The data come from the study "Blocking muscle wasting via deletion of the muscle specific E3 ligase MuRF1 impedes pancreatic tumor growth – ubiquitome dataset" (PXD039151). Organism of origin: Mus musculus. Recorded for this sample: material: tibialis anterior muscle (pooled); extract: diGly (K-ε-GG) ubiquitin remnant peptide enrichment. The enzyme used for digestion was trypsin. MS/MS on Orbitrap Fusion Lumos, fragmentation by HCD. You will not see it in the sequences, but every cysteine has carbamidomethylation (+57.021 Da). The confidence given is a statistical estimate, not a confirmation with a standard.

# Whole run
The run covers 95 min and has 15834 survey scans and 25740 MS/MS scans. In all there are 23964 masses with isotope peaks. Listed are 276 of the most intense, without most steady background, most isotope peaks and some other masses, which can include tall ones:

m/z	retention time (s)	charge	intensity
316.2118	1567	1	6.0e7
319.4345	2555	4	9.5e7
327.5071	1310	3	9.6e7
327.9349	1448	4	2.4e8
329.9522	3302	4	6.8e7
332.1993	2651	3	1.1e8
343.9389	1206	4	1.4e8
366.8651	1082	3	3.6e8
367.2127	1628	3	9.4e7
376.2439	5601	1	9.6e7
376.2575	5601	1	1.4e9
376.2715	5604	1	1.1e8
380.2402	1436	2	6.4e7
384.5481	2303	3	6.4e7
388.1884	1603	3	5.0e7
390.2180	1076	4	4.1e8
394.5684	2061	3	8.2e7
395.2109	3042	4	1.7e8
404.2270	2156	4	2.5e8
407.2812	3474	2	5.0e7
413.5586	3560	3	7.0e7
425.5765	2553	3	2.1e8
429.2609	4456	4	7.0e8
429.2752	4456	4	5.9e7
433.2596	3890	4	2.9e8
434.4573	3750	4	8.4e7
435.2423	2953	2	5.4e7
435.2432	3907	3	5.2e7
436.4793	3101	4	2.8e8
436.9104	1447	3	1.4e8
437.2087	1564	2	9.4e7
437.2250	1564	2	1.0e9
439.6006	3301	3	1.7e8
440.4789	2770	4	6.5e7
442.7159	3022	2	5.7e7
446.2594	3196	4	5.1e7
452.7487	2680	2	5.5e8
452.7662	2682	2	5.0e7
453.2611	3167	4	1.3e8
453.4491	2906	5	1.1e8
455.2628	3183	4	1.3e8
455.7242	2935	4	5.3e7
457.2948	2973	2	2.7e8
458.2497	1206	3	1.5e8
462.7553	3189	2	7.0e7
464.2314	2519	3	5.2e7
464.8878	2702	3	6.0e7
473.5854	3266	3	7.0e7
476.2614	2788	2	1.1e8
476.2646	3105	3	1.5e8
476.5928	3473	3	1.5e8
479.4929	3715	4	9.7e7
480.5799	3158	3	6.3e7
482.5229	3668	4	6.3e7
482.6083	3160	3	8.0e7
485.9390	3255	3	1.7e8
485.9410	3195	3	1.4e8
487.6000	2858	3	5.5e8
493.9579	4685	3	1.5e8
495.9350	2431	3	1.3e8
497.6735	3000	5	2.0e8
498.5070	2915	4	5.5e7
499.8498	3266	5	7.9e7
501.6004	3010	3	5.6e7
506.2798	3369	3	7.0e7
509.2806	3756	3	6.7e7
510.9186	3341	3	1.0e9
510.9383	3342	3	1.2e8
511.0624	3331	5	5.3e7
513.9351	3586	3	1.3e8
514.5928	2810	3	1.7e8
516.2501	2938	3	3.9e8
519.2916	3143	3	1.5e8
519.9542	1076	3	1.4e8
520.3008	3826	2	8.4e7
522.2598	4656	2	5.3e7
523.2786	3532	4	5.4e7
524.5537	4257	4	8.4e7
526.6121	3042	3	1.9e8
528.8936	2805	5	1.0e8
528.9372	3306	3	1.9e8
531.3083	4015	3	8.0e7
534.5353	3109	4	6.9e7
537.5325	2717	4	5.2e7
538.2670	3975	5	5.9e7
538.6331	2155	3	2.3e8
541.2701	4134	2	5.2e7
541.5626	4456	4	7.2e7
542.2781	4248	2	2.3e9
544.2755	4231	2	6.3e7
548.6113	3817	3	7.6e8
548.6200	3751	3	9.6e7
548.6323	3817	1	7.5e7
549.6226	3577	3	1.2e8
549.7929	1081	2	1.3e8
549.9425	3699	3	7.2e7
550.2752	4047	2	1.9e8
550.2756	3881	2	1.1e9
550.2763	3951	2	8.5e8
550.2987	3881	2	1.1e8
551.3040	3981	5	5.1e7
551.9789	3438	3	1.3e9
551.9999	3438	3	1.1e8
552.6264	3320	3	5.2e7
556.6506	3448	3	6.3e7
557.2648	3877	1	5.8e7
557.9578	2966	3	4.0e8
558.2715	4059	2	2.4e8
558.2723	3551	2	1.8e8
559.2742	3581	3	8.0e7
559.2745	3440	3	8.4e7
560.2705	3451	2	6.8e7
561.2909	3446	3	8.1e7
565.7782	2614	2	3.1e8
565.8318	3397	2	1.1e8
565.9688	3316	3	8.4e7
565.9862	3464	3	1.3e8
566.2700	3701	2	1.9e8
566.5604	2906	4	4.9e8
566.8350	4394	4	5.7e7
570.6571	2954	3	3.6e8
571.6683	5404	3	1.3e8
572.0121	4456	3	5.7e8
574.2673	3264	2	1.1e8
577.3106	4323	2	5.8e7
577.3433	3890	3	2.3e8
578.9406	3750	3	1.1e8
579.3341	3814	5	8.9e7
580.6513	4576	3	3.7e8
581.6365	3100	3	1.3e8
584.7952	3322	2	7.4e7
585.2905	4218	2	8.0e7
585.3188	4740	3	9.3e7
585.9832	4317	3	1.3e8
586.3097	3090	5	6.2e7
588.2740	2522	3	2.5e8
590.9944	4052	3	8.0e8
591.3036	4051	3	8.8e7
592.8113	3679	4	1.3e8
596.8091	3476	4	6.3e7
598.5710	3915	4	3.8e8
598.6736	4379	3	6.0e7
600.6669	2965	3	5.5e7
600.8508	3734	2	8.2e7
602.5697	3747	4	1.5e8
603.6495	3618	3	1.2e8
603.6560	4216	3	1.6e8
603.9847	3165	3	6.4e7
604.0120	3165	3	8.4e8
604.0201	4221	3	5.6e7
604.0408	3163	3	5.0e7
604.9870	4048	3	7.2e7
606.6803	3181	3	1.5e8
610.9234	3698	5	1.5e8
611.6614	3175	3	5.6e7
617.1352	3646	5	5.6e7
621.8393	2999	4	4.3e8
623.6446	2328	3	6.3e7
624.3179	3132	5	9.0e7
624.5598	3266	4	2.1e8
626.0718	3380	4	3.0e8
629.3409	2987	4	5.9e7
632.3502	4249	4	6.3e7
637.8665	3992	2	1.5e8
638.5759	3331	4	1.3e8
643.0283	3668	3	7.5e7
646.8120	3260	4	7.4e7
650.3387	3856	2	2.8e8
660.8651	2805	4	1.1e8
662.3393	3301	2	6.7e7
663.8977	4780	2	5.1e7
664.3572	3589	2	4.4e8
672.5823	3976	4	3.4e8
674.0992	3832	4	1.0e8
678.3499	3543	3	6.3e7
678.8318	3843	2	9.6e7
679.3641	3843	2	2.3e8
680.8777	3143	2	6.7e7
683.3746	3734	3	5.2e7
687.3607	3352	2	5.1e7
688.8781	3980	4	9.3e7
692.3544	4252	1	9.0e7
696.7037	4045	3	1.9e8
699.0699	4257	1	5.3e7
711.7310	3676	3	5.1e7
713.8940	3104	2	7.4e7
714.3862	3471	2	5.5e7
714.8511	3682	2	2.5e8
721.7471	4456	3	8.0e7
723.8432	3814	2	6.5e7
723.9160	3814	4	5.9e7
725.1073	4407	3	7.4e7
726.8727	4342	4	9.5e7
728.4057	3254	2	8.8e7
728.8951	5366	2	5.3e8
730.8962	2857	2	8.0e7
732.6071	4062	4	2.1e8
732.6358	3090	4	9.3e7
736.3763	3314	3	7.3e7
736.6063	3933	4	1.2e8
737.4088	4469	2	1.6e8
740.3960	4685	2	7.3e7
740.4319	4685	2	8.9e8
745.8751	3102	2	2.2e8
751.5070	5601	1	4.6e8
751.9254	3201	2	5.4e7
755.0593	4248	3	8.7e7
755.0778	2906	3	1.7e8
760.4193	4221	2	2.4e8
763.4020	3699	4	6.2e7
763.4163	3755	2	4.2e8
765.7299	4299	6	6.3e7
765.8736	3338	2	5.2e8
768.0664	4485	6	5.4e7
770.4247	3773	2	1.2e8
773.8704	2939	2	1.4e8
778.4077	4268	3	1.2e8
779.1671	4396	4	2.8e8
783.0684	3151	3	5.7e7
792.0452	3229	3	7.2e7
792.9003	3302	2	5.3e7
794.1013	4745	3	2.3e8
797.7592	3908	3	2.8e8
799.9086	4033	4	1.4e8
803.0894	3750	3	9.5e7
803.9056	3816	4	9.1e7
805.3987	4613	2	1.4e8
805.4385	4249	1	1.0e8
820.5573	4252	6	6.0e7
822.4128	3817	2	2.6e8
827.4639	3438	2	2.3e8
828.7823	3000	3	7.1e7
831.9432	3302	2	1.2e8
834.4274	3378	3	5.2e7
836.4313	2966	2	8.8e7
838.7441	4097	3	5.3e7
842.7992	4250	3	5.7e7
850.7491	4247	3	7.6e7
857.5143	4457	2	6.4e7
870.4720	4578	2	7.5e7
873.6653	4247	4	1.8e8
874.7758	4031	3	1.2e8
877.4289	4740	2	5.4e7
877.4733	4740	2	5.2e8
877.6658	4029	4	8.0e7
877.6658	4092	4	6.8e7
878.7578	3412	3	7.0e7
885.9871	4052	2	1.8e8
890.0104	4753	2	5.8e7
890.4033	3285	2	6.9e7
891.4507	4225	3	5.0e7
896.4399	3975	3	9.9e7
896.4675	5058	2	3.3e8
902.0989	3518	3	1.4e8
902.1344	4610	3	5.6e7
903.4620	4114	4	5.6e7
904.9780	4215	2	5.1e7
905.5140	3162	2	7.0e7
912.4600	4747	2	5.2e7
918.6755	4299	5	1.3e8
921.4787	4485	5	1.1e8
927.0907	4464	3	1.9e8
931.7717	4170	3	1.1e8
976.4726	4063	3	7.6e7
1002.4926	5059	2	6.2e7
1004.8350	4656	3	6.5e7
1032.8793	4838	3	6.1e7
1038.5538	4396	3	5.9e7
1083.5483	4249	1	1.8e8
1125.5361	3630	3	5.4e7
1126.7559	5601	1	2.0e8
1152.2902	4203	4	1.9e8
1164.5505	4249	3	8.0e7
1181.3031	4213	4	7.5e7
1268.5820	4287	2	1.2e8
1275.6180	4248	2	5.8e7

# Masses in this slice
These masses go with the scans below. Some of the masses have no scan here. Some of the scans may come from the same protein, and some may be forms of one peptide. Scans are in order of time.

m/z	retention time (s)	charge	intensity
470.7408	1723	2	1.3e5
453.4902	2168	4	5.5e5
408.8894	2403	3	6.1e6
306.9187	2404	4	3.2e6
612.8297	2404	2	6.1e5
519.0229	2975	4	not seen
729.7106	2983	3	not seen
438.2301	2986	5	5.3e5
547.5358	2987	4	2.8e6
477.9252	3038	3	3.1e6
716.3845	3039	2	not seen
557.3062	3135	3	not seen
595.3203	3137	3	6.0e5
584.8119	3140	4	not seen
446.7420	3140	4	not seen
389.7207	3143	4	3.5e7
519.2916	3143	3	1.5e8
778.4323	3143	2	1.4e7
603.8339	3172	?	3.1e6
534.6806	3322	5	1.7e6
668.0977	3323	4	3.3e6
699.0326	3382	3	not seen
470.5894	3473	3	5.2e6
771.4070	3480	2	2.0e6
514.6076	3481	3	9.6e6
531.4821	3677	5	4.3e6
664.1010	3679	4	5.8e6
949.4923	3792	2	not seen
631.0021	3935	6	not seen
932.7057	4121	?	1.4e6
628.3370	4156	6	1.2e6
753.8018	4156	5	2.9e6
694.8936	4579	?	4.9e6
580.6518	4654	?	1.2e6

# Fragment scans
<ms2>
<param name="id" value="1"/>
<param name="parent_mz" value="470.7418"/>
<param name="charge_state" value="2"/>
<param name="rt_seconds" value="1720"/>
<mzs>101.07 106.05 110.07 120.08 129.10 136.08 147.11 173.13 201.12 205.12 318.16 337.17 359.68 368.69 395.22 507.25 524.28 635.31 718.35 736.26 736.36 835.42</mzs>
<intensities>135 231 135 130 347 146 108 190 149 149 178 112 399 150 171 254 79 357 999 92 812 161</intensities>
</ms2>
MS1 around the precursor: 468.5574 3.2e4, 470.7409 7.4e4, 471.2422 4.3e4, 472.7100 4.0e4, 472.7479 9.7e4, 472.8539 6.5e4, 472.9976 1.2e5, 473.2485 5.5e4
Fragment annotation: y1 106.05; y2 205.12; b5 507.25; b6 635.31; b6²⁺ 318.16; b7 736.36; b7²⁺ 368.69; b8 835.42; b7-H2O 718.35; b7-H2O²⁺ 359.68; internal TV-CO 173.13; internal TV 201.12; imm(Q) 101.07; imm(F) 120.08
Call: KGSSFQTVS
Assignment confidence: 98%
Runners-up: none
Source protein: Myosin-4 (Myh4, Q5SX39) (or a close relative)

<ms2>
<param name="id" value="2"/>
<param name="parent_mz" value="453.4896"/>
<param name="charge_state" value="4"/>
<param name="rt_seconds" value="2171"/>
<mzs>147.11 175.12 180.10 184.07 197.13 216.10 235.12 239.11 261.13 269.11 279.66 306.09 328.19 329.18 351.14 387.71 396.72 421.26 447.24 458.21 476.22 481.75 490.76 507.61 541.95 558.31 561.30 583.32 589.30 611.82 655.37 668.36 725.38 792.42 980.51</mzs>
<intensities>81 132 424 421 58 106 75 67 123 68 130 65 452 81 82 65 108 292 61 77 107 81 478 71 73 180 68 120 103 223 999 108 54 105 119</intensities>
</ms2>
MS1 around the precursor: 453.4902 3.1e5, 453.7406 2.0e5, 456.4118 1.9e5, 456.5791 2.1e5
Fragment annotation: y1 175.12; y3 421.26; y4 558.31; y4²⁺ 279.66; y5 655.37; y5²⁺ 328.19; y6 792.42; y6²⁺ 396.72; y7²⁺ 447.24; y8 980.51; y8²⁺ 490.76; y9²⁺ 611.82; y10²⁺ 668.36; y11²⁺ 725.38; b2 261.13; b4 476.22; b5 589.30; y8-H2O²⁺ 481.75; b2-CH4SO 197.13; b4-H2O 458.21; internal TN 216.10; internal HP 235.12; internal TH 239.11; internal TNL 329.18
Call: LM(ox)TNLK(gg)STHPHFVR
Assignment confidence: 99%
Runners-up: none
Source protein: Myosin-4 (Myh4, Q5SX39)

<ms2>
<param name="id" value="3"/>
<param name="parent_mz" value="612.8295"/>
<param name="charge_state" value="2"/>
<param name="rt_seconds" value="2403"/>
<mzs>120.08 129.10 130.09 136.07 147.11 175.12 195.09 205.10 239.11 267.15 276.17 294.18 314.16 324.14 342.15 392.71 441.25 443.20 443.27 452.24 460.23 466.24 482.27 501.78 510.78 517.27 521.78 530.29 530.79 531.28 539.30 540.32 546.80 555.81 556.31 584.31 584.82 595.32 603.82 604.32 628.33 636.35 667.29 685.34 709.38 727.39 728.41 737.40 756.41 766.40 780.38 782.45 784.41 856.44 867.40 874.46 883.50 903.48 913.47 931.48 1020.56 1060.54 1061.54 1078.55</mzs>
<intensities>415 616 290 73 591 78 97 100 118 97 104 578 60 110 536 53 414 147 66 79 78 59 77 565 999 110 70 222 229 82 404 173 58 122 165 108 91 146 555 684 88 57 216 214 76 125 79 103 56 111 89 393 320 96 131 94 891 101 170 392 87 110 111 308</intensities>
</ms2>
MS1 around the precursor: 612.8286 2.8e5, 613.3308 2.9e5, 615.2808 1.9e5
Fragment annotation: y1 147.11; y2 294.18; y3 441.25; y4 540.32; y5 782.45; y6 883.50; y7 1020.56; y7²⁺ 510.78; y8²⁺ 539.30; b2 205.10; b3 342.15; b4 443.20; b5 685.34; b6 784.41; b6²⁺ 392.71; b7 931.48; b7²⁺ 466.24; b8 1078.55; y1-H2O 129.10; y1-NH3 130.09; y2-H2O 276.17; y7-H2O²⁺ 501.78; y8-H2O²⁺ 530.29; b3-H2O 324.14; b6-H2O 766.40; b7-H2O 913.47; b8-H2O 1060.54; a3 314.16; a6 756.41; a7 903.48; precursor-H2O²⁺ 603.82; precursor-NH3²⁺ 604.32; internal GH 195.09; internal HT 239.11; internal K(gg)VFF 636.35; imm(F) 120.08; y8-H2O²⁺ isotope 530.79; b8-H2O isotope 1061.54
Call: FGHTK(gg)VFFK
Assignment confidence: 99%
Runners-up: none
Source protein: Myosin-4 (Myh4, Q5SX39) (or a close relative)

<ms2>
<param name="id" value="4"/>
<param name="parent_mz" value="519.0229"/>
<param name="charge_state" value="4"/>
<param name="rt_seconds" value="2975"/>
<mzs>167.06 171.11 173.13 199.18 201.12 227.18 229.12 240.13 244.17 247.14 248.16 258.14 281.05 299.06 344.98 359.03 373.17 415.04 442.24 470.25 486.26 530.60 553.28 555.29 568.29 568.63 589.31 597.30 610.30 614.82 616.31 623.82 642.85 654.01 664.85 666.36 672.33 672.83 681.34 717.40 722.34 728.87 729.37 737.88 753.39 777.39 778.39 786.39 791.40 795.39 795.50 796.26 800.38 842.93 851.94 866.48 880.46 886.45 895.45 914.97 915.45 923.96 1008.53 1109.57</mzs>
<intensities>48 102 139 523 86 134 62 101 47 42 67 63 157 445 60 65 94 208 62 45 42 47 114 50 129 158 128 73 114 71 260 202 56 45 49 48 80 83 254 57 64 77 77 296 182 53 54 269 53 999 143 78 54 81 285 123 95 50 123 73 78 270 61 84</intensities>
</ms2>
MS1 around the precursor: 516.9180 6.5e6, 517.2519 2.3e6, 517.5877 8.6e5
Fragment annotation: y2 248.16; y4 442.24; y5 589.31; y6 717.40; y7 880.46; y8 1008.53; y9 1109.57; y9²⁺ 555.29; y10²⁺ 623.82; y11²⁺ 681.34; y12²⁺ 737.88; y13²⁺ 795.39; y13³⁺ 530.60; y14²⁺ 851.94; y14³⁺ 568.29; y15²⁺ 895.45; y16²⁺ 923.96; y16³⁺ 616.31; y17³⁺ 654.01; b2 227.18; b11²⁺ 597.30; y10-H2O²⁺ 614.82; y11-H2O²⁺ 672.33; y11-NH3²⁺ 672.83; y12-H2O²⁺ 728.87; y12-NH3²⁺ 729.37; y13-H2O²⁺ 786.39; y14-H2O²⁺ 842.93; y15-H2O²⁺ 886.45; y16-H2O²⁺ 914.97; y16-NH3²⁺ 915.45; a2 199.18; internal LG 171.11; internal SI-CO 173.13; internal SI 201.12; internal ID 229.12; internal LGS-H2O 240.13; internal LGS 258.14; internal GSID 373.17; y14³⁺ isotope 568.63
Call: LLGSIDIDHTQYKFGHTK
Assignment confidence: 99%
Runners-up: none
Source protein: Myosin-4 (Myh4, Q5SX39) (or a close relative)

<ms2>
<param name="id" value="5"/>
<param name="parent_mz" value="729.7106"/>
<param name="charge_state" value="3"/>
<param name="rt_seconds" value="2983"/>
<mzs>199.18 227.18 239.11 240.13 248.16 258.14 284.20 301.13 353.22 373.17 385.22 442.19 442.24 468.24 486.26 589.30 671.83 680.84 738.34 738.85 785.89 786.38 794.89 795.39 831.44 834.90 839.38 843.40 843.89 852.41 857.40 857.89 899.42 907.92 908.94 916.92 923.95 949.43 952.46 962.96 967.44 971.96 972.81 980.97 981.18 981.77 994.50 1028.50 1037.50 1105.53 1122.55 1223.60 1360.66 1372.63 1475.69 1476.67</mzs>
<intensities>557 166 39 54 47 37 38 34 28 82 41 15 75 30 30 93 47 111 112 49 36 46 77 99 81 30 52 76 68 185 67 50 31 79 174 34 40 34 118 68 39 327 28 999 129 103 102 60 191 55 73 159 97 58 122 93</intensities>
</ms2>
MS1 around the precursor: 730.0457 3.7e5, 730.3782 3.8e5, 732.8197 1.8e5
Compared with scan 4, this peptide measures about 114.05 Da heavier. The peaks in common include that scan's b2, y2, y4 and y5. Moved by the same mass, divided by the ion's charge: scan 4's y6 to 831.44, y7 to 994.50, y9 to 1223.60, y10²⁺ to 680.84, y12²⁺ to 794.89.
Fragment annotation: y2 248.16; y3 385.22; y4 442.24; y5 589.30; y6 831.44; y7 994.50; y8 1122.55; y9 1223.60; y10 1360.66; y10²⁺ 680.84; y11 1475.69; y11²⁺ 738.34; y12²⁺ 794.89; y13²⁺ 852.41; y14²⁺ 908.94; y15²⁺ 952.46; y16²⁺ 980.97; y17²⁺ 1037.50; b2 227.18; b3 284.20; y8-NH3 1105.53; y10-H2O²⁺ 671.83; y12-H2O²⁺ 785.89; y12-NH3²⁺ 786.38; y13-H2O²⁺ 843.40; y13-NH3²⁺ 843.89; y16-H2O²⁺ 971.96; y17-H2O²⁺ 1028.50; b4-H2O 353.22; a2 199.18; internal HT 239.11; internal LGS-H2O 240.13; internal LGS 258.14; internal GSID 373.17; y12²⁺ isotope 795.39
Call: LLGSIDIDHTQYK(gg)FGHTK
Assignment confidence: 99%
Runners-up: none
Source protein: Myosin-4 (Myh4, Q5SX39) (or a close relative)

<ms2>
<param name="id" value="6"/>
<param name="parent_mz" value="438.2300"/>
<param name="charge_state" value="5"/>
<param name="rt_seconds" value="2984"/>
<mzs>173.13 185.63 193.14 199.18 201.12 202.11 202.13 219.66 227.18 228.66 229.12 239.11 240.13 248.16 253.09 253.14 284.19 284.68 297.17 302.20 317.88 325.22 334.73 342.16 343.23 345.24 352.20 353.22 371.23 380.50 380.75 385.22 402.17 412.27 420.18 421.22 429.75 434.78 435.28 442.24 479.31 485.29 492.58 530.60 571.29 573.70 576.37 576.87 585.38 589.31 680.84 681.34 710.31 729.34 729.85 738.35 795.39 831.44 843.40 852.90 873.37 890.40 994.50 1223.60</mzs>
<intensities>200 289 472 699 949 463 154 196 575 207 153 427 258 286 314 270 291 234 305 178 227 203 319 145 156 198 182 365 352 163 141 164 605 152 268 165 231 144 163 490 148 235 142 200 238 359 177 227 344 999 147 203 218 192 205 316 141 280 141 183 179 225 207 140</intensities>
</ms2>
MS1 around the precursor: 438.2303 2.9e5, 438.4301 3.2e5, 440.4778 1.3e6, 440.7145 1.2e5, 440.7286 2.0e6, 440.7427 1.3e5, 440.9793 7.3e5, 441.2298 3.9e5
The same neutral mass as scan 5, at another charge and at about the same time. Recurring here: that scan's y3, y4, y5, y6, y7, y9, y10²⁺ and y11²⁺.
Fragment annotation: y2 248.16; y3 385.22; y4 442.24; y5 589.31; y6 831.44; y7 994.50; y9 1223.60; y10²⁺ 680.84; y11²⁺ 738.35; y11³⁺ 492.58; b2 227.18; b3 284.19; b4 371.23; y5-H2O 571.29; y11-H2O²⁺ 729.34; y11-NH3²⁺ 729.85; y13-H2O²⁺ 843.40; b4-H2O 353.22; a2 199.18; a4 343.23; internal FGH 342.16; y10²⁺ isotope 681.34
Call: LLGSIDIDHTQYK(gg)FGHTK
Assignment confidence: 99%
Runners-up: none
Source protein: Myosin-4 (Myh4, Q5SX39) (or a close relative)

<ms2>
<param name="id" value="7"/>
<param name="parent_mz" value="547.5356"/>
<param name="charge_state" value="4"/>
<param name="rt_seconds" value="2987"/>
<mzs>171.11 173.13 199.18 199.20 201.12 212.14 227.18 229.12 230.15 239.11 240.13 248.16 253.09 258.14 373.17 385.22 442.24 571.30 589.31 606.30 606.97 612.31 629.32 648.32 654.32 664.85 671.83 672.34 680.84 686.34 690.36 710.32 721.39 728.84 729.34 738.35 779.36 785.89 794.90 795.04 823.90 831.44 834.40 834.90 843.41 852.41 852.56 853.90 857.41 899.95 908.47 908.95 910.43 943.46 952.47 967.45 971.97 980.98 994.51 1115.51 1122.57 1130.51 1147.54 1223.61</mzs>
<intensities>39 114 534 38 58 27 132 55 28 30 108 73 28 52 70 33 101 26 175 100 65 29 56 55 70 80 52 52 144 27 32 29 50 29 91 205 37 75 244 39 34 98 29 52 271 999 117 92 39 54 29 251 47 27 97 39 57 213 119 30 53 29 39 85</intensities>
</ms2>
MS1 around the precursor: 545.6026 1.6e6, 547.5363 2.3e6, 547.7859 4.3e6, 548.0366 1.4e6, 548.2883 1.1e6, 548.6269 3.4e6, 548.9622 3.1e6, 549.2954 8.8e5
Same neutral mass as scan 6, at another charge and at about the same time. The peaks in common include scan 6's y3, y4, y5, y6, y7, y9, y10²⁺ and y11²⁺.
Fragment annotation: y2 248.16; y3 385.22; y4 442.24; y5 589.31; y6 831.44; y7 994.51; y8 1122.57; y9 1223.61; y9²⁺ 612.31; y10²⁺ 680.84; y11²⁺ 738.35; y12²⁺ 794.90; y13²⁺ 852.41; y14²⁺ 908.95; y14³⁺ 606.30; y15²⁺ 952.47; y16²⁺ 980.98; y16³⁺ 654.32; b2 227.18; y2-H2O 230.15; y5-H2O 571.30; y10-H2O²⁺ 671.83; y11-H2O²⁺ 729.34; y12-H2O²⁺ 785.89; y13-H2O²⁺ 843.41; y14-H2O²⁺ 899.95; y15-H2O²⁺ 943.46; y16-H2O²⁺ 971.97; a2 199.18; internal LG 171.11; internal SI-CO 173.13; internal SI 201.12; internal ID 229.12; internal HT 239.11; internal LGS-H2O 240.13; internal DH 253.09; internal LGS 258.14; internal GSID 373.17; y10-H2O²⁺ isotope 672.34
Call: LLGSIDIDHTQYK(gg)FGHTK
Assignment confidence: 99%
Runners-up: none
Source protein: Myosin-4 (Myh4, Q5SX39) (or a close relative)

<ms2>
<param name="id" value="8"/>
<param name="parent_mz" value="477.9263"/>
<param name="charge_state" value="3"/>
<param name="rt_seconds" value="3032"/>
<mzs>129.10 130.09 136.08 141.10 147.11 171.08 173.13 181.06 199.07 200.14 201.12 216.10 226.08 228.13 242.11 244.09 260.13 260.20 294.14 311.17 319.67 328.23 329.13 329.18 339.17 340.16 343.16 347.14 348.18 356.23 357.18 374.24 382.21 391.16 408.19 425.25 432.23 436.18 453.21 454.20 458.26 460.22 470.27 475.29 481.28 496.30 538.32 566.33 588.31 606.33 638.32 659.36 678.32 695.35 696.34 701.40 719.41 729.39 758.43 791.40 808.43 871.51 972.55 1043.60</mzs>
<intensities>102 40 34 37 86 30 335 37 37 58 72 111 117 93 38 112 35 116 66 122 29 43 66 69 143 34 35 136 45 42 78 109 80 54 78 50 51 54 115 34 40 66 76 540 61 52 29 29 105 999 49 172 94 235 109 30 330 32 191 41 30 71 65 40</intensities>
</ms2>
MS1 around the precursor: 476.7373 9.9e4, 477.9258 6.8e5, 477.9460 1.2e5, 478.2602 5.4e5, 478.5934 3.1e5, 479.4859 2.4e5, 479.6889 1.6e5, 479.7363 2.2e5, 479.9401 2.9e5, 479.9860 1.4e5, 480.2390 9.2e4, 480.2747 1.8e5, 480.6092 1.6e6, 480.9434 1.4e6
Fragment annotation: y1 147.11; y2 260.20; y3 374.24; y4 475.29; y5 606.33; y6 719.41; y7²⁺ 481.28; b2 244.09; y1-H2O 129.10; y1-NH3 130.09; y3-H2O 356.23; y4-NH3 458.26; y5-H2O 588.31; y6-H2O 701.40; b2-H2O 226.08; b3-H2O 339.17; b4-H2O 453.21; b5-H2O 695.35; b5-H2O²⁺ 348.18; b6-H2O 808.43; a2 216.10; a3 329.18; internal NL-CO 200.14; internal NL 228.13; internal MTN-H2O 329.13; internal MTN 347.14; internal LMTN 460.22
Call: ENLNK(gg)LMTNLK
Assignment confidence: 99%
Runners-up: none
Source protein: Myosin-4 (Myh4, Q5SX39) (or a close relative)

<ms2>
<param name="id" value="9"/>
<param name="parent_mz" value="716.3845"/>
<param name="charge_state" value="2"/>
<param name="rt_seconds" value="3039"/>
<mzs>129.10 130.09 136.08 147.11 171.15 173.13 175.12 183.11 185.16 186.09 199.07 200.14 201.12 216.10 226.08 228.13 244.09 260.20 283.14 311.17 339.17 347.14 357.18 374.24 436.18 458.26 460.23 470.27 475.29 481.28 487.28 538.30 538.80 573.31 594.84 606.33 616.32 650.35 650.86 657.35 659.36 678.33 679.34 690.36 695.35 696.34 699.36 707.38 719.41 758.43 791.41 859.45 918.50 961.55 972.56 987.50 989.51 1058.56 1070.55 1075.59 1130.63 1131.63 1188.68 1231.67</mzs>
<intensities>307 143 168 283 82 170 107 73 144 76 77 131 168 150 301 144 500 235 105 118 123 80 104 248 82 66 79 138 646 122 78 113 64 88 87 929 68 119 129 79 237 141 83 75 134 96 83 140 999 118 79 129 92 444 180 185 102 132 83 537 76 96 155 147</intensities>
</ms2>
Same neutral mass as scan 8, at another charge and at about the same time. The peaks in common include that scan's b2, y1, y2, y3, y4, y5, y6 and y7²⁺.
Fragment annotation: y1 147.11; y2 260.20; y3 374.24; y4 475.29; y5 606.33; y6 719.41; y7 961.55; y7²⁺ 481.28; y8 1075.59; y8²⁺ 538.30; y9 1188.68; y9²⁺ 594.84; b2 244.09; b3 357.18; y1-H2O 129.10; y1-NH3 130.09; y4-NH3 458.26; y8-NH3 1058.56; b2-H2O 226.08; b3-H2O 339.17; b5-H2O 695.35; a2 216.10; precursor-H2O²⁺ 707.38; internal NL-CO 200.14; internal NL 228.13; internal MTN 347.14; internal LMTN 460.23; internal LNK(gg) 470.27
Call: ENLNK(gg)LMTNLK
Assignment confidence: 99%
Runners-up: none
Source protein: Myosin-4 (Myh4, Q5SX39) (or a close relative)

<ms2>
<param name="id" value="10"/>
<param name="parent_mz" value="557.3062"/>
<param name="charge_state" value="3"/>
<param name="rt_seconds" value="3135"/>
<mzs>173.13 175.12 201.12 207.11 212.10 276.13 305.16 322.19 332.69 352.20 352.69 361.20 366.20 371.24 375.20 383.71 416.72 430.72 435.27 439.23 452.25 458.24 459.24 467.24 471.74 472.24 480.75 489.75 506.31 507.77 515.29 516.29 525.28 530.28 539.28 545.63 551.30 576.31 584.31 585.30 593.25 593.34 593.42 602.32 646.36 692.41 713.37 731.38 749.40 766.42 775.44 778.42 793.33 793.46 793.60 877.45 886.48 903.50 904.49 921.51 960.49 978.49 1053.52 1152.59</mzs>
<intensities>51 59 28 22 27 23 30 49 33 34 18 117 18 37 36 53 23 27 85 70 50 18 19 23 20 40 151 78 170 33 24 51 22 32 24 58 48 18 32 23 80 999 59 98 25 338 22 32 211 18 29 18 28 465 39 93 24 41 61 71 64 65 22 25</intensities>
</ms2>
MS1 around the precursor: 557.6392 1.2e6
Fragment annotation: y1 175.12; y2 322.19; y3 435.27; y4 506.31; y5 593.34; y6 692.41; y7 793.46; y8 921.51; b2 371.24; b4 515.29; b5 602.32; b6 749.40; b6²⁺ 375.20; b7 877.45; b7²⁺ 439.23; b8 978.49; b8²⁺ 489.75; b9²⁺ 539.28; y2-NH3 305.16; y5-NH3 576.31; y7-H2O 775.44; y8-H2O 903.50; y8-NH3 904.49; y8-H2O²⁺ 452.25; b5-H2O 584.31; b6-H2O 731.38; b6-H2O²⁺ 366.20; b7-NH3²⁺ 430.72; b8-H2O 960.49; b8-H2O²⁺ 480.75; b9-H2O²⁺ 530.28; precursor-H2O³⁺ 551.30; internal TV-CO 173.13; internal TV 201.12; internal FQ 276.13
Call: KK(gg)GSSFQTVSALFR
Assignment confidence: 85%
Runners-up: K(gg)KGSSFQTVSALFR (confidence 15%)
The fragments leave the site open.
Source protein: Myosin-4 (Myh4, Q5SX39) (or a close relative)

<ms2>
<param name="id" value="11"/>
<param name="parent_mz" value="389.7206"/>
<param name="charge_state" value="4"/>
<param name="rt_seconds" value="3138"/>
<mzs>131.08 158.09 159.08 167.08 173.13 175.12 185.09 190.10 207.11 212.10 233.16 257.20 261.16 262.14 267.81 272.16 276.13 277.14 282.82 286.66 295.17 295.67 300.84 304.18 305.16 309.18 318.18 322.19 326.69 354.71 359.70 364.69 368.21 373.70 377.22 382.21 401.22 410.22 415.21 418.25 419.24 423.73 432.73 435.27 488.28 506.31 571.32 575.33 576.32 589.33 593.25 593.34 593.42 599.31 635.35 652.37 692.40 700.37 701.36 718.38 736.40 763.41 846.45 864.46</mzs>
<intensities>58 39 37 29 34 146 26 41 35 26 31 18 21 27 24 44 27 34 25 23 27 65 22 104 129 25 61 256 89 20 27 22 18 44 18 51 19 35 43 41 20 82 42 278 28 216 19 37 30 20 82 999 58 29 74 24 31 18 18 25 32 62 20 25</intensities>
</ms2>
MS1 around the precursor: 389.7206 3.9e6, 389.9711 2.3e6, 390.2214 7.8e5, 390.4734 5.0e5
Relative to scan 10, this peptide measures about 114.04 Da lighter. Shared peaks include that scan's y1, y2, y3, y4, y5 and y6. Shifted by that mass, divided by the ion's charge: that scan's b2 to 257.20, b5 to 488.28, b6 to 635.35, b6²⁺ to 318.18, b7 to 763.41.
Fragment annotation: y1 175.12; y2 322.19; y3 435.27; y4 506.31; y5 593.34; y6 692.40; b2 257.20; b5 488.28; b6 635.35; b6²⁺ 318.18; b7 763.41; b7²⁺ 382.21; b8 864.46; b8²⁺ 432.73; y1-NH3 158.09; y2-NH3 305.16; y3-NH3 418.25; y5-H2O 575.33; y5-NH3 576.32; b6-H2O²⁺ 309.18; b7-NH3²⁺ 373.70; b8-H2O 846.45; b8-H2O²⁺ 423.73; internal SA-CO 131.08; internal SA 159.08; internal LF-CO 233.16; internal LF 261.16; internal SAL 272.16; internal FQ 276.13
Call: KKGSSFQTVSALFR
Assignment confidence: 99%
Runners-up: none
Source protein: Myosin-4 (Myh4, Q5SX39) (or a close relative)

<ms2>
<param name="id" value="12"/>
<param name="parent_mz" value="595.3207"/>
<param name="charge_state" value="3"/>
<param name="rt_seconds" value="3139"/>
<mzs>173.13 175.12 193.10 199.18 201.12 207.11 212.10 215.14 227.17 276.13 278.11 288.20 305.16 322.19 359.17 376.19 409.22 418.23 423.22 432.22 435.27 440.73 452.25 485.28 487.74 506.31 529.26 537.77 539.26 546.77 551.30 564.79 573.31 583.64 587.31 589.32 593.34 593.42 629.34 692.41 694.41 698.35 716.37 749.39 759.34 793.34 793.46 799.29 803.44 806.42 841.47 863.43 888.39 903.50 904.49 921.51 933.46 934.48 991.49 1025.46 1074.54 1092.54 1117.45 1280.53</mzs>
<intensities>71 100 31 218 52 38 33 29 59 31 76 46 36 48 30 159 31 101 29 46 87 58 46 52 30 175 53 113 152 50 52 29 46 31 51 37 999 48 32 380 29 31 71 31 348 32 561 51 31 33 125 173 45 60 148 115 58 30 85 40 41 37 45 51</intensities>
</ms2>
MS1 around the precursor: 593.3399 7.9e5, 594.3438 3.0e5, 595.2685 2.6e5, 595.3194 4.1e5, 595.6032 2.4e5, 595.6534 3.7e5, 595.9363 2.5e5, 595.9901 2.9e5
Relative to scan 10, the neutral mass is about 114.04 Da heavier. Recurring here: scan 10's y1, y2, y3, y4, y5, y6, y7 and y8. Shifted by that mass, divided by the ion's charge: scan 10's b2 to 485.28, b4 to 629.34, b5 to 716.37, b6 to 863.43, b6²⁺ to 432.22.
Fragment annotation: y1 175.12; y2 322.19; y3 435.27; y4 506.31; y5 593.34; y6 692.41; y7 793.46; y8 921.51; b2 485.28; b4 629.34; b5 716.37; b6 863.43; b6²⁺ 432.22; b7 991.49; b8 1092.54; b8²⁺ 546.77; y2-NH3 305.16; y8-H2O 903.50; y8-NH3 904.49; y8-H2O²⁺ 452.25; b5-H2O 698.35; b6-H2O²⁺ 423.22; b7-NH3²⁺ 487.74; b8-H2O 1074.54; b8-H2O²⁺ 537.77; b9-H2O²⁺ 587.31; precursor-H2O³⁺ 589.32; internal TV-CO 173.13; internal TV 201.12; internal FQ 276.13
Call: K(gg)K(gg)GSSFQTVSALFR
Assignment confidence: 90%
Runners-up: none
Source protein: Myosin-4 (Myh4, Q5SX39) (or a close relative)

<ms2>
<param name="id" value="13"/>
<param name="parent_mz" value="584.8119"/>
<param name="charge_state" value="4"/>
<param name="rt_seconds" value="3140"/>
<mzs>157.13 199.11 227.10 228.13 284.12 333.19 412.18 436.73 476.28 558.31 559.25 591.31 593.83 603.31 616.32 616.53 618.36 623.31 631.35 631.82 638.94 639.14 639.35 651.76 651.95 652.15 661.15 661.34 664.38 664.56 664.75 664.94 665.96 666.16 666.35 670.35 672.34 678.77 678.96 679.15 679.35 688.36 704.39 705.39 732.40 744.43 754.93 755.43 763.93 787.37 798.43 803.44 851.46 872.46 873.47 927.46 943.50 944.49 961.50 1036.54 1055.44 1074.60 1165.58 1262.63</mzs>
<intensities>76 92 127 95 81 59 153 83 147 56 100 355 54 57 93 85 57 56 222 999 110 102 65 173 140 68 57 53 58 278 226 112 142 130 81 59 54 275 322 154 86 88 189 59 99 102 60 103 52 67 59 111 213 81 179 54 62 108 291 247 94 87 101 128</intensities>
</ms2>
Fragment annotation: y3 476.28; y4 591.31; y5 704.39; y6 851.46; y8 1036.54; y9 1165.58; y10 1262.63; y10²⁺ 631.82; y11²⁺ 688.36; b4 618.36; b5 732.40; b6 803.44; b8 961.50; b9 1074.60; b12²⁺ 679.35; b15²⁺ 873.47; y10-NH3²⁺ 623.31; b7-H2O 872.46; b7-H2O²⁺ 436.73; b8-H2O 943.50; b8-NH3 944.49; b12-H2O²⁺ 670.35; internal PE-CO 199.11; internal PE 227.10; internal LN 228.13; internal PEG 284.12; internal PEGQ 412.18; internal PEGQF 559.25; internal PEGQFI 672.34
Call: YK(gg)VLNASAIPEGQFIDSK(gg)K
Assignment confidence: 75%
Runners-up: none of these (confidence 25%)
Source protein: Myosin-4 (Myh4, Q5SX39) (or a close relative), if the peptide is right

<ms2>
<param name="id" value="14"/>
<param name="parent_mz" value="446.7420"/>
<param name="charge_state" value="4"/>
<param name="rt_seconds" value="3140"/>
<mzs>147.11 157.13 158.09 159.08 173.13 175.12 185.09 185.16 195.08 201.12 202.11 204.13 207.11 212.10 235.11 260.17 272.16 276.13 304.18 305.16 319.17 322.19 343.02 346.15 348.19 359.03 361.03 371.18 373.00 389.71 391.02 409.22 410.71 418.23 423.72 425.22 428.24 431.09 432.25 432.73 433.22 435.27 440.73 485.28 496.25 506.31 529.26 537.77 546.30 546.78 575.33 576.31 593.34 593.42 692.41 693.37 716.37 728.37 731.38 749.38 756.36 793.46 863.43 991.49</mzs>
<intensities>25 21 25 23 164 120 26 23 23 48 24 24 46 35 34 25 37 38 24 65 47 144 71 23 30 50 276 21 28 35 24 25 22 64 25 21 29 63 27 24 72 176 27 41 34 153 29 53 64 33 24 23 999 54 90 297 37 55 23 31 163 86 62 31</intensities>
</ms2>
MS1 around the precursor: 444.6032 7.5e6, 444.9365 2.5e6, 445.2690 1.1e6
The same neutral mass as scan 12, at another charge and at about the same time. Recurring here: that scan's b8²⁺, y1, y2, y3, y4, y5, y6 and y7.
Fragment annotation: y1 175.12; y2 322.19; y3 435.27; y4 506.31; y5 593.34; y6 692.41; y7 793.46; b2 485.28; b5 716.37; b6 863.43; b7 991.49; b7²⁺ 496.25; b8²⁺ 546.78; y1-NH3 158.09; y2-NH3 305.16; y5-H2O 575.33; y5-NH3 576.31; b8-H2O²⁺ 537.77; internal SA 159.08; internal TV-CO 173.13; internal TV 201.12; internal SF-CO 207.11; internal SF 235.11; internal SAL 272.16; internal FQ 276.13
Call: K(gg)K(gg)GSSFQTVSALFR
Assignment confidence: 85%
Runners-up: none of these (confidence 15%)
Source protein: Myosin-4 (Myh4, Q5SX39) (or a close relative)

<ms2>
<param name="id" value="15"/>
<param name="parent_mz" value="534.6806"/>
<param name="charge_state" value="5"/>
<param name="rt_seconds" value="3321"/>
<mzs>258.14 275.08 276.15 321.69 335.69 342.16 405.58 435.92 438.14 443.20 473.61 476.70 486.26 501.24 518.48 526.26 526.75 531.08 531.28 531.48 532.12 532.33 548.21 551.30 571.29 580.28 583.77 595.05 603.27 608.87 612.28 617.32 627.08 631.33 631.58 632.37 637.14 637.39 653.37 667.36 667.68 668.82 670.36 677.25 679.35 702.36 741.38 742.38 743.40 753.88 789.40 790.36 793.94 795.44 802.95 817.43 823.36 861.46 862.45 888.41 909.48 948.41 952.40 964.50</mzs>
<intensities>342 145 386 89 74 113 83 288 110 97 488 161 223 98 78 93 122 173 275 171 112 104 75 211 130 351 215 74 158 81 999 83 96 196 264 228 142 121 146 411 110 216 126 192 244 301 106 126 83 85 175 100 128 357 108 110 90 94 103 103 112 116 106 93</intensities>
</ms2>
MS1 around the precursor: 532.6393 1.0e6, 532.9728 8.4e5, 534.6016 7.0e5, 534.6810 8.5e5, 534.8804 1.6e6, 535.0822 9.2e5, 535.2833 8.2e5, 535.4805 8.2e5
Fragment annotation: y2 276.15; y6 823.36; y7 952.40; y7²⁺ 476.70; y9²⁺ 583.77; y10²⁺ 612.28; y11²⁺ 668.82; y13²⁺ 753.88; y14²⁺ 789.40; b3 342.16; b4 443.20; b6 670.36; b6²⁺ 335.69; b7 817.43; b8 964.50; b15²⁺ 802.95; y2-H2O 258.14; y7-CH4SO 888.41; y10-CH4SO²⁺ 580.28; y10-H2O²⁺ 603.27; b15-H2O²⁺ 793.94; precursor-H2O⁵⁺ 531.08; precursor-NH3⁵⁺ 531.28; internal EM(ox)RD 548.21; precursor-NH3⁵⁺ isotope 531.48
Call: FGHTKVFFKAGLLGTLEEM(ox)RDEK
Assignment confidence: 99%
Runners-up: none
Source protein: Myosin-4 (Myh4, Q5SX39)

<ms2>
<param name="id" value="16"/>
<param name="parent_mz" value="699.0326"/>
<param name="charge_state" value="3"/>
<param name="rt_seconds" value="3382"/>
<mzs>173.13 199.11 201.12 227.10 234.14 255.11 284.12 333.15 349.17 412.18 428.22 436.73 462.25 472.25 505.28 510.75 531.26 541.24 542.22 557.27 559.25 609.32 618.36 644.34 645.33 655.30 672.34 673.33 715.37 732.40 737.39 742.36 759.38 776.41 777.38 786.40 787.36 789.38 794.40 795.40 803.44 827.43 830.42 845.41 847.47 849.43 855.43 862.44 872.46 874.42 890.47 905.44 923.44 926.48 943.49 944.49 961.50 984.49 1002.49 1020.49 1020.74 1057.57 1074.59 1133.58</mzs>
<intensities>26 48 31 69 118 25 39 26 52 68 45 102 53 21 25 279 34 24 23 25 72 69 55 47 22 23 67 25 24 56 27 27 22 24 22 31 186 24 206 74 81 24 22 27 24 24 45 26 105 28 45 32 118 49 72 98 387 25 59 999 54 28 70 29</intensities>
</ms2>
Fragment annotation: y2 234.14; y3 349.17; y4 462.25; y5 609.32; y6 737.39; y7 794.40; y8 923.44; y9 1020.49; y9²⁺ 510.75; y10 1133.58; y15²⁺ 795.40; y17³⁺ 644.34; b3 505.28; b4 618.36; b5 732.40; b6 803.44; b7 890.47; b8 961.50; b9 1074.59; y7-NH3 777.38; y8-H2O 905.44; y9-H2O 1002.49; y13-NH3²⁺ 673.33; b5-NH3 715.37; b6-NH3 786.40; b7-H2O 872.46; b7-H2O²⁺ 436.73; b8-H2O 943.49; b8-NH3 944.49; b8-H2O²⁺ 472.25; b9-NH3 1057.57; internal PE-CO 199.11; internal PE 227.10; internal PEG 284.12; internal GQF 333.15; internal PEGQ 412.18; internal PEGQF 559.25; internal PEGQFI 672.34
Call: YK(gg)VLNASAIPEGQFIDSK via the M+1 peak
Assignment confidence: 99%
Runners-up: none
Source protein: Myosin-4 (Myh4, Q5SX39) (or a close relative)

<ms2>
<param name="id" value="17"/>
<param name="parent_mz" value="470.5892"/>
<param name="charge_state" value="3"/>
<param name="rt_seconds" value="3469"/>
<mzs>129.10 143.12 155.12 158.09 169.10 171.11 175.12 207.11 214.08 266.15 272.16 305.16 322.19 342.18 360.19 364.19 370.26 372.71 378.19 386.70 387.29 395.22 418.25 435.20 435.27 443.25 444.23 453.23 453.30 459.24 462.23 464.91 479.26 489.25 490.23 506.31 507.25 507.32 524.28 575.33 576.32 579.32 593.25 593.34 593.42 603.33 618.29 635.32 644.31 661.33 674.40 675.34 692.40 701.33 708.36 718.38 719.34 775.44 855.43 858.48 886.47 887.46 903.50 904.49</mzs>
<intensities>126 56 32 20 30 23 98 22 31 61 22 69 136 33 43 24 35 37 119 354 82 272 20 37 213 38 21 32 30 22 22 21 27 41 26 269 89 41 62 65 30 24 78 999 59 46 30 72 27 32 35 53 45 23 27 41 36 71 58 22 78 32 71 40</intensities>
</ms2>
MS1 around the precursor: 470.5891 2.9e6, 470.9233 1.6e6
Compared with scan 11, this peptide measures about 146.11 Da lighter. The peaks in common include scan 11's y1, y2, y3, y4, y5 and y6.
Fragment annotation: y1 175.12; y2 322.19; y3 435.27; y4 506.31; y5 593.34; y6 692.40; y7 775.44; y8 903.50; b4 360.19; b5 507.25; b6 635.32; y1-NH3 158.09; y2-NH3 305.16; y3-NH3 418.25; y5-H2O 575.33; y5-NH3 576.32; y6-H2O 674.40; y8-NH3 886.47; y8-H2O²⁺ 443.25; b2-NH3 169.10; b4-H2O 342.18; b5-H2O 489.25; b5-NH3 490.23; b6-NH3 618.29; b7-NH3 701.33; a5 479.26; precursor-NH3³⁺ 464.91; internal SAL 272.16
Call: KGSSFQT(-h2o)VSALFR
Assignment confidence: 90%
Runners-up: none
Source protein: Myosin-4 (Myh4, Q5SX39) (or a close relative)

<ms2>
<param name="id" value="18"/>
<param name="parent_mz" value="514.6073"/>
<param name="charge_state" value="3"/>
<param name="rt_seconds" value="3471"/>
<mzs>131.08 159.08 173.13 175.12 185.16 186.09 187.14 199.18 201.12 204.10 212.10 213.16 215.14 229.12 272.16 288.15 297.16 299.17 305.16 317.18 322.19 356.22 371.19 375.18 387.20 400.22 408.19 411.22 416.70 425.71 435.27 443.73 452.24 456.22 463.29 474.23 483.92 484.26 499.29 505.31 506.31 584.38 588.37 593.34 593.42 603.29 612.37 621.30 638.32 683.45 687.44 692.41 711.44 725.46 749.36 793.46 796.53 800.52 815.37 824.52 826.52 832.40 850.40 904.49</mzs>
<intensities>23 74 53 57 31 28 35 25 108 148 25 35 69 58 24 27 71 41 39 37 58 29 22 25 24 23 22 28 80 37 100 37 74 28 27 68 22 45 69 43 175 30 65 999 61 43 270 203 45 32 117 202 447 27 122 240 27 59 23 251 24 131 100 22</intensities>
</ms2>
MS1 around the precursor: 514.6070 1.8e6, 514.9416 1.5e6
Compared with scan 10, this peptide measures about 128.10 Da lighter. Recurring here: that scan's y1, y2, y3, y4, y5, y6 and y7. Moved by the same mass, divided by the ion's charge: that scan's b4 to 387.20 (b3 here), b5 to 474.23 (b4 here), b6 to 621.30 (b5 here), b7 to 749.36 (b6 here), b7²⁺ to 375.18 (b6²⁺ here).
Fragment annotation: y1 175.12; y2 322.19; y3 435.27; y4 506.31; y5 593.34; y6 692.41; y7 793.46; b3 387.20; b4 474.23; b5 621.30; b6 749.36; b6²⁺ 375.18; b7 850.40; b7²⁺ 425.71; y2-NH3 305.16; y8-NH3 904.49; b4-H2O 456.22; b5-H2O 603.29; b7-H2O 832.40; b7-H2O²⁺ 416.70; internal SA-CO 131.08; internal SA 159.08; internal TV-CO 173.13; internal TV 201.12; internal SAL 272.16
Call: K(gg)GSSFQTVSALFR
Assignment confidence: 99%
Runners-up: none
Source protein: Myosin-4 (Myh4, Q5SX39) (or a close relative)

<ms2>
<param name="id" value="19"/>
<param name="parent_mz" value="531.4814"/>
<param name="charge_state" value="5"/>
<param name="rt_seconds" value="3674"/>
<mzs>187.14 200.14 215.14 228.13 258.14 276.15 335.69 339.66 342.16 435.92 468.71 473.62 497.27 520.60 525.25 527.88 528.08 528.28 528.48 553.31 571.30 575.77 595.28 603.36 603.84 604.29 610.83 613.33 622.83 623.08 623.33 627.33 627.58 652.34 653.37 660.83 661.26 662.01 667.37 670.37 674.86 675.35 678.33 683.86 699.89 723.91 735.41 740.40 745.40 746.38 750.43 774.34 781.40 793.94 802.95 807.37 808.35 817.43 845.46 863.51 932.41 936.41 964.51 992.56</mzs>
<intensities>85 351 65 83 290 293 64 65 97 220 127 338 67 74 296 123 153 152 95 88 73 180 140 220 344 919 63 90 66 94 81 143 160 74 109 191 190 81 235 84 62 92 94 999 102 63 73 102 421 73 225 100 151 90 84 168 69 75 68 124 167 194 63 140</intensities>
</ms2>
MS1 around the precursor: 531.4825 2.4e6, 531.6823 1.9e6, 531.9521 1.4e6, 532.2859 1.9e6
Compared with scan 15, the neutral mass is about 16.00 Da lighter. The peaks in common include that scan's b3, b6, b6²⁺, b7, b8, b15²⁺ and y2. Shifted by that mass, divided by the ion's charge: that scan's y6 to 807.37, y7 to 936.41, y7²⁺ to 468.71, y9²⁺ to 575.77, y10²⁺ to 604.29.
Fragment annotation: y2 276.15; y5 678.33; y5²⁺ 339.66; y6 807.37; y7 936.41; y7²⁺ 468.71; y8²⁺ 525.25; y9²⁺ 575.77; y10²⁺ 604.29; y11²⁺ 660.83; y14²⁺ 781.40; y15²⁺ 845.46; y17³⁺ 662.01; b3 342.16; b5 571.30; b6 670.37; b6²⁺ 335.69; b7 817.43; b8 964.51; b11²⁺ 610.83; b12²⁺ 667.37; b13²⁺ 723.91; b15²⁺ 802.95; y2-H2O 258.14; y10-H2O²⁺ 595.28; b15-H2O²⁺ 793.94; precursor-H2O⁵⁺ 527.88; precursor-NH3⁵⁺ 528.08; internal TL-CO 187.14; internal KA 200.14; internal TL 215.14; precursor-NH3⁵⁺ isotope 528.28; precursor-NH3⁵⁺ 2nd isotope 528.48
Call: FGHTKVFFKAGLLGTLEEMRDEK
Assignment confidence: 99%
Runners-up: none
Source protein: Myosin-4 (Myh4, Q5SX39)
Further peaks fit a co-eluting peptide: NLCTLELFSVNRK (3+), giving b2 228.13; y5 603.36; y6 750.43; y7 863.51; y8 992.56

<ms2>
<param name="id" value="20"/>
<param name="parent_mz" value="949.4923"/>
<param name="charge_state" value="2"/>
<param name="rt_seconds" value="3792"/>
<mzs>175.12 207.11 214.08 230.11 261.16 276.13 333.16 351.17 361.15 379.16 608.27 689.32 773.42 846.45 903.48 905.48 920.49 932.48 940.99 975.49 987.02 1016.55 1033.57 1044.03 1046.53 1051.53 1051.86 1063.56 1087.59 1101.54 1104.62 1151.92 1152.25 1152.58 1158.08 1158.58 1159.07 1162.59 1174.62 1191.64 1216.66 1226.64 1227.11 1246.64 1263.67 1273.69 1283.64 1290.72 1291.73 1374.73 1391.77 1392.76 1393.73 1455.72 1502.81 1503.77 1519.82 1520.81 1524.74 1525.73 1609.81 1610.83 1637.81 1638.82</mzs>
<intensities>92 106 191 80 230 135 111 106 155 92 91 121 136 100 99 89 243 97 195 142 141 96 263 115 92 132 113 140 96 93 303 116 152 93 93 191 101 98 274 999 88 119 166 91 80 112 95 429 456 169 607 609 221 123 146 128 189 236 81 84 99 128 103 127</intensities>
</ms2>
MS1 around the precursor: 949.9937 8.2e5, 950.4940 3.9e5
Fragment annotation: y2 261.16; y6 773.42; y7 920.49; y8 1033.57; y9 1104.62; y10 1191.64; y11 1290.72; y12 1391.77; y13 1519.82; b4 379.16; b6 608.27; b14 1524.74; y7-NH3 903.48; y8-NH3 1016.55; y9-NH3 1087.59; y10-NH3 1174.62; y11-NH3 1273.69; y12-NH3 1374.73; y13-NH3 1502.81; b3-H2O 214.08; b4-H2O 361.15; b7-H2O 689.32; a4 351.17; precursor-NH3²⁺ 940.99; internal QT 230.11; internal FQ 276.13; y11 isotope 1291.73; y12 isotope 1392.76; b14 isotope 1525.73
Call: GSSFQTVSALFRENLNK
Assignment confidence: 99%
Runners-up: none
Source protein: Myosin-4 (Myh4, Q5SX39) (or a close relative)

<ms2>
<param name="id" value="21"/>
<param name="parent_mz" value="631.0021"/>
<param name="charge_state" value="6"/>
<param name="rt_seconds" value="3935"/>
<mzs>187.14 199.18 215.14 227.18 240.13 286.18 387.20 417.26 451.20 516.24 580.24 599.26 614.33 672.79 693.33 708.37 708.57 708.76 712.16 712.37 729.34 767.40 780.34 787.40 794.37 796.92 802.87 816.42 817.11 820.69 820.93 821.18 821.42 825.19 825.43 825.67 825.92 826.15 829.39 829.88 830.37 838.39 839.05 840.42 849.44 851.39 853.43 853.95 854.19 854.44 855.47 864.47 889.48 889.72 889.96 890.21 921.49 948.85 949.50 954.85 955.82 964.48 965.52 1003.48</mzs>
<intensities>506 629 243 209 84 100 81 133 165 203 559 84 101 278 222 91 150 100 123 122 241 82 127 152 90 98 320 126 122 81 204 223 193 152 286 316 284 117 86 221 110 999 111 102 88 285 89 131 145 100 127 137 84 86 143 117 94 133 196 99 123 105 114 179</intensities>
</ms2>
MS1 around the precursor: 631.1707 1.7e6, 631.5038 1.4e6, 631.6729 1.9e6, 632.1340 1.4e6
Fragment annotation: y3 451.20; y4 580.24; y5 693.33; y6 794.37; y7 851.39; y8 964.48; b2 227.18; b14²⁺ 816.42; y3-CH4SO 387.20; y4-CH4SO 516.24; y7-CH4SO 787.40; a2 199.18
Call: LLGSIDIDHTQYKFGHTKVFFKAGLLGTLEEM(ox)R
Assignment confidence: 90%
Runners-up: none
Source protein: Myosin-4 (Myh4, Q5SX39)

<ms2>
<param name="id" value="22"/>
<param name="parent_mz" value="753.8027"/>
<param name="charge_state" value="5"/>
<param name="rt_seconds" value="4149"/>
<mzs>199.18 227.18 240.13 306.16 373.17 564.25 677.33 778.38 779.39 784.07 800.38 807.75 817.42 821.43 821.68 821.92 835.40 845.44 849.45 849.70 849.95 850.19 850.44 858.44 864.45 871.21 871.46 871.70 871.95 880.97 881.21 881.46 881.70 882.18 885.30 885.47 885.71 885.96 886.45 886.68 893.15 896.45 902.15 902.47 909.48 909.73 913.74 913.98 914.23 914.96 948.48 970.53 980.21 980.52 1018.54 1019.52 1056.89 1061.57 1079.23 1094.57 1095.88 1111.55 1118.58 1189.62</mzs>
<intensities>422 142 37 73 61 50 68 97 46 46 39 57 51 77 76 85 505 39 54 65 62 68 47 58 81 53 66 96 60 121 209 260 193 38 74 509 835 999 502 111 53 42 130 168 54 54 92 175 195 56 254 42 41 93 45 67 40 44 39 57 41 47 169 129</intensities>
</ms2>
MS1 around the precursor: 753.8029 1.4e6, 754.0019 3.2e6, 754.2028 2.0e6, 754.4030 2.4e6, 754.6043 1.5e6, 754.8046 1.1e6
Against scan 21, this peptide measures about 15.99 Da lighter. The peaks in common include that scan's b2. Shifted by that mass: that scan's y4 to 564.25, y5 to 677.33, y6 to 778.38, y7 to 835.40, y8 to 948.48.
Fragment annotation: y2 306.16; y4 564.25; y5 677.33; y6 778.38; y7 835.40; y8 948.48; y9 1061.57; y10 1118.58; y11 1189.62; y17²⁺ 970.53; y26³⁺ 1018.54; y28³⁺ 1094.57; b2 227.18; b24³⁺ 902.15; b18-NH3²⁺ 1019.52; a2 199.18; internal GSID 373.17
Call: LLGSIDIDHTQYKFGHTKVFFKAGLLGTLEEMR
Assignment confidence: 90%
Runners-up: none
Source protein: Myosin-4 (Myh4, Q5SX39)

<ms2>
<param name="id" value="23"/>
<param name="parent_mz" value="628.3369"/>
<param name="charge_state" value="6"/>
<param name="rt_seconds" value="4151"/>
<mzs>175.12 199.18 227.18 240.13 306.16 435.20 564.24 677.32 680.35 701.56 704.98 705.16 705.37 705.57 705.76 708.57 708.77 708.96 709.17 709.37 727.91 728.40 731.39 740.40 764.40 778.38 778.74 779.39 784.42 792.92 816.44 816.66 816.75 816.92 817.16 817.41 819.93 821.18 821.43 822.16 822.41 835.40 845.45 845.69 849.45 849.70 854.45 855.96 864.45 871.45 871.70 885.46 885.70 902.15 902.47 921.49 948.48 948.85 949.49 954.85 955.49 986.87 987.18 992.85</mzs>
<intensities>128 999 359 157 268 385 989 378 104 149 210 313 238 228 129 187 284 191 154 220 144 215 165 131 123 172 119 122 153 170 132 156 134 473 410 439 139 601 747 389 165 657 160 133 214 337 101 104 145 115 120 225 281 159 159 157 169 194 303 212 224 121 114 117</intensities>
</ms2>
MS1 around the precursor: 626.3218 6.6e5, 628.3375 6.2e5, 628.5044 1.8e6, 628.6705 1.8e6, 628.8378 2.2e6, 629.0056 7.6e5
Same neutral mass as scan 22, at another charge and at about the same time. Recurring here: scan 22's b2, b24³⁺, y2, y4, y5, y6, y7 and y8.
Fragment annotation: y1 175.12; y2 306.16; y3 435.20; y4 564.24; y5 677.32; y6 778.38; y7 835.40; y8 948.48; y15²⁺ 855.96; b2 227.18; b21³⁺ 816.75; b24³⁺ 902.15; b17-NH3²⁺ 955.49; a2 199.18
Call: LLGSIDIDHTQYKFGHTKVFFKAGLLGTLEEMR
Assignment confidence: 90%
Runners-up: none
Source protein: Myosin-4 (Myh4, Q5SX39)

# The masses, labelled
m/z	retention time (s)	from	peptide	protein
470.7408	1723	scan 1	KGSSFQTVS	Myh4 (or a close relative)
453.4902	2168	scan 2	LM(ox)TNLK(gg)STHPHFVR	Myh4
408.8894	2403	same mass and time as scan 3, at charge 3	FGHTK(gg)VFFK	Myh4 (or a close relative)
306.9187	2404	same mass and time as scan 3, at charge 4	FGHTK(gg)VFFK	Myh4 (or a close relative)
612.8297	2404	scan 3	FGHTK(gg)VFFK	Myh4 (or a close relative)
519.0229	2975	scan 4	LLGSIDIDHTQYKFGHTK	Myh4 (or a close relative)
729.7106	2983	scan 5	LLGSIDIDHTQYK(gg)FGHTK	Myh4 (or a close relative)
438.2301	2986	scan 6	LLGSIDIDHTQYK(gg)FGHTK	Myh4 (or a close relative)
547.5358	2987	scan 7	LLGSIDIDHTQYK(gg)FGHTK	Myh4 (or a close relative)
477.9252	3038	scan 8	ENLNK(gg)LMTNLK	Myh4 (or a close relative)
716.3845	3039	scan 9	ENLNK(gg)LMTNLK	Myh4 (or a close relative)
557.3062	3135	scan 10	KK(gg)GSSFQTVSALFR (site uncertain)	Myh4 (or a close relative)
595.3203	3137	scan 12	K(gg)K(gg)GSSFQTVSALFR	Myh4 (or a close relative)
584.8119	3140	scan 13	YK(gg)VLNASAIPEGQFIDSK(gg)K (uncertain)	Myh4 (or a close relative), if the peptide is right
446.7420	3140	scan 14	K(gg)K(gg)GSSFQTVSALFR	Myh4 (or a close relative)
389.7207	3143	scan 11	KKGSSFQTVSALFR	Myh4 (or a close relative)
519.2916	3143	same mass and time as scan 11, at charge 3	KKGSSFQTVSALFR	Myh4 (or a close relative)
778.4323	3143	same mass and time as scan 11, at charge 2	KKGSSFQTVSALFR	Myh4 (or a close relative)
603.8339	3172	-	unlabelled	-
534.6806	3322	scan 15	FGHTKVFFKAGLLGTLEEM(ox)RDEK	Myh4
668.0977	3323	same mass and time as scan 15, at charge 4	FGHTKVFFKAGLLGTLEEM(ox)RDEK	Myh4
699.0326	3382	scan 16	YK(gg)VLNASAIPEGQFIDSK via the M+1 peak	Myh4 (or a close relative)
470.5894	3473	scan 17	KGSSFQT(-h2o)VSALFR	Myh4 (or a close relative)
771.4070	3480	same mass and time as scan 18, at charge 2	K(gg)GSSFQTVSALFR	Myh4 (or a close relative)
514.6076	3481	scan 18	K(gg)GSSFQTVSALFR	Myh4 (or a close relative)
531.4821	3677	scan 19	FGHTKVFFKAGLLGTLEEMRDEK	Myh4
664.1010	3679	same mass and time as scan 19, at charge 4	FGHTKVFFKAGLLGTLEEMRDEK	Myh4
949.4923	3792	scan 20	GSSFQTVSALFRENLNK	Myh4 (or a close relative)
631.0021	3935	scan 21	LLGSIDIDHTQYKFGHTKVFFKAGLLGTLEEM(ox)R	Myh4
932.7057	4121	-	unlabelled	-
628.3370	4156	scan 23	LLGSIDIDHTQYKFGHTKVFFKAGLLGTLEEMR	Myh4
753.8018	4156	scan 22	LLGSIDIDHTQYKFGHTKVFFKAGLLGTLEEMR	Myh4
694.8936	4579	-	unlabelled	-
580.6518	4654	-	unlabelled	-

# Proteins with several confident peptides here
- Scans 1, 2, 3, 4, 5, 6, 7, 8, 9, 10, 11, 12, 14, 15, 16, 17, 18, 19, 20, 21, 22 and 23: 11 peptides of Myosin-4 (Myh4, Q5SX39). These scans cover residues 643-675, 726-743 and 749-784 of its 1939 residues. 8 of the peptides could also come from a close relative. Scan 13 may belong here too.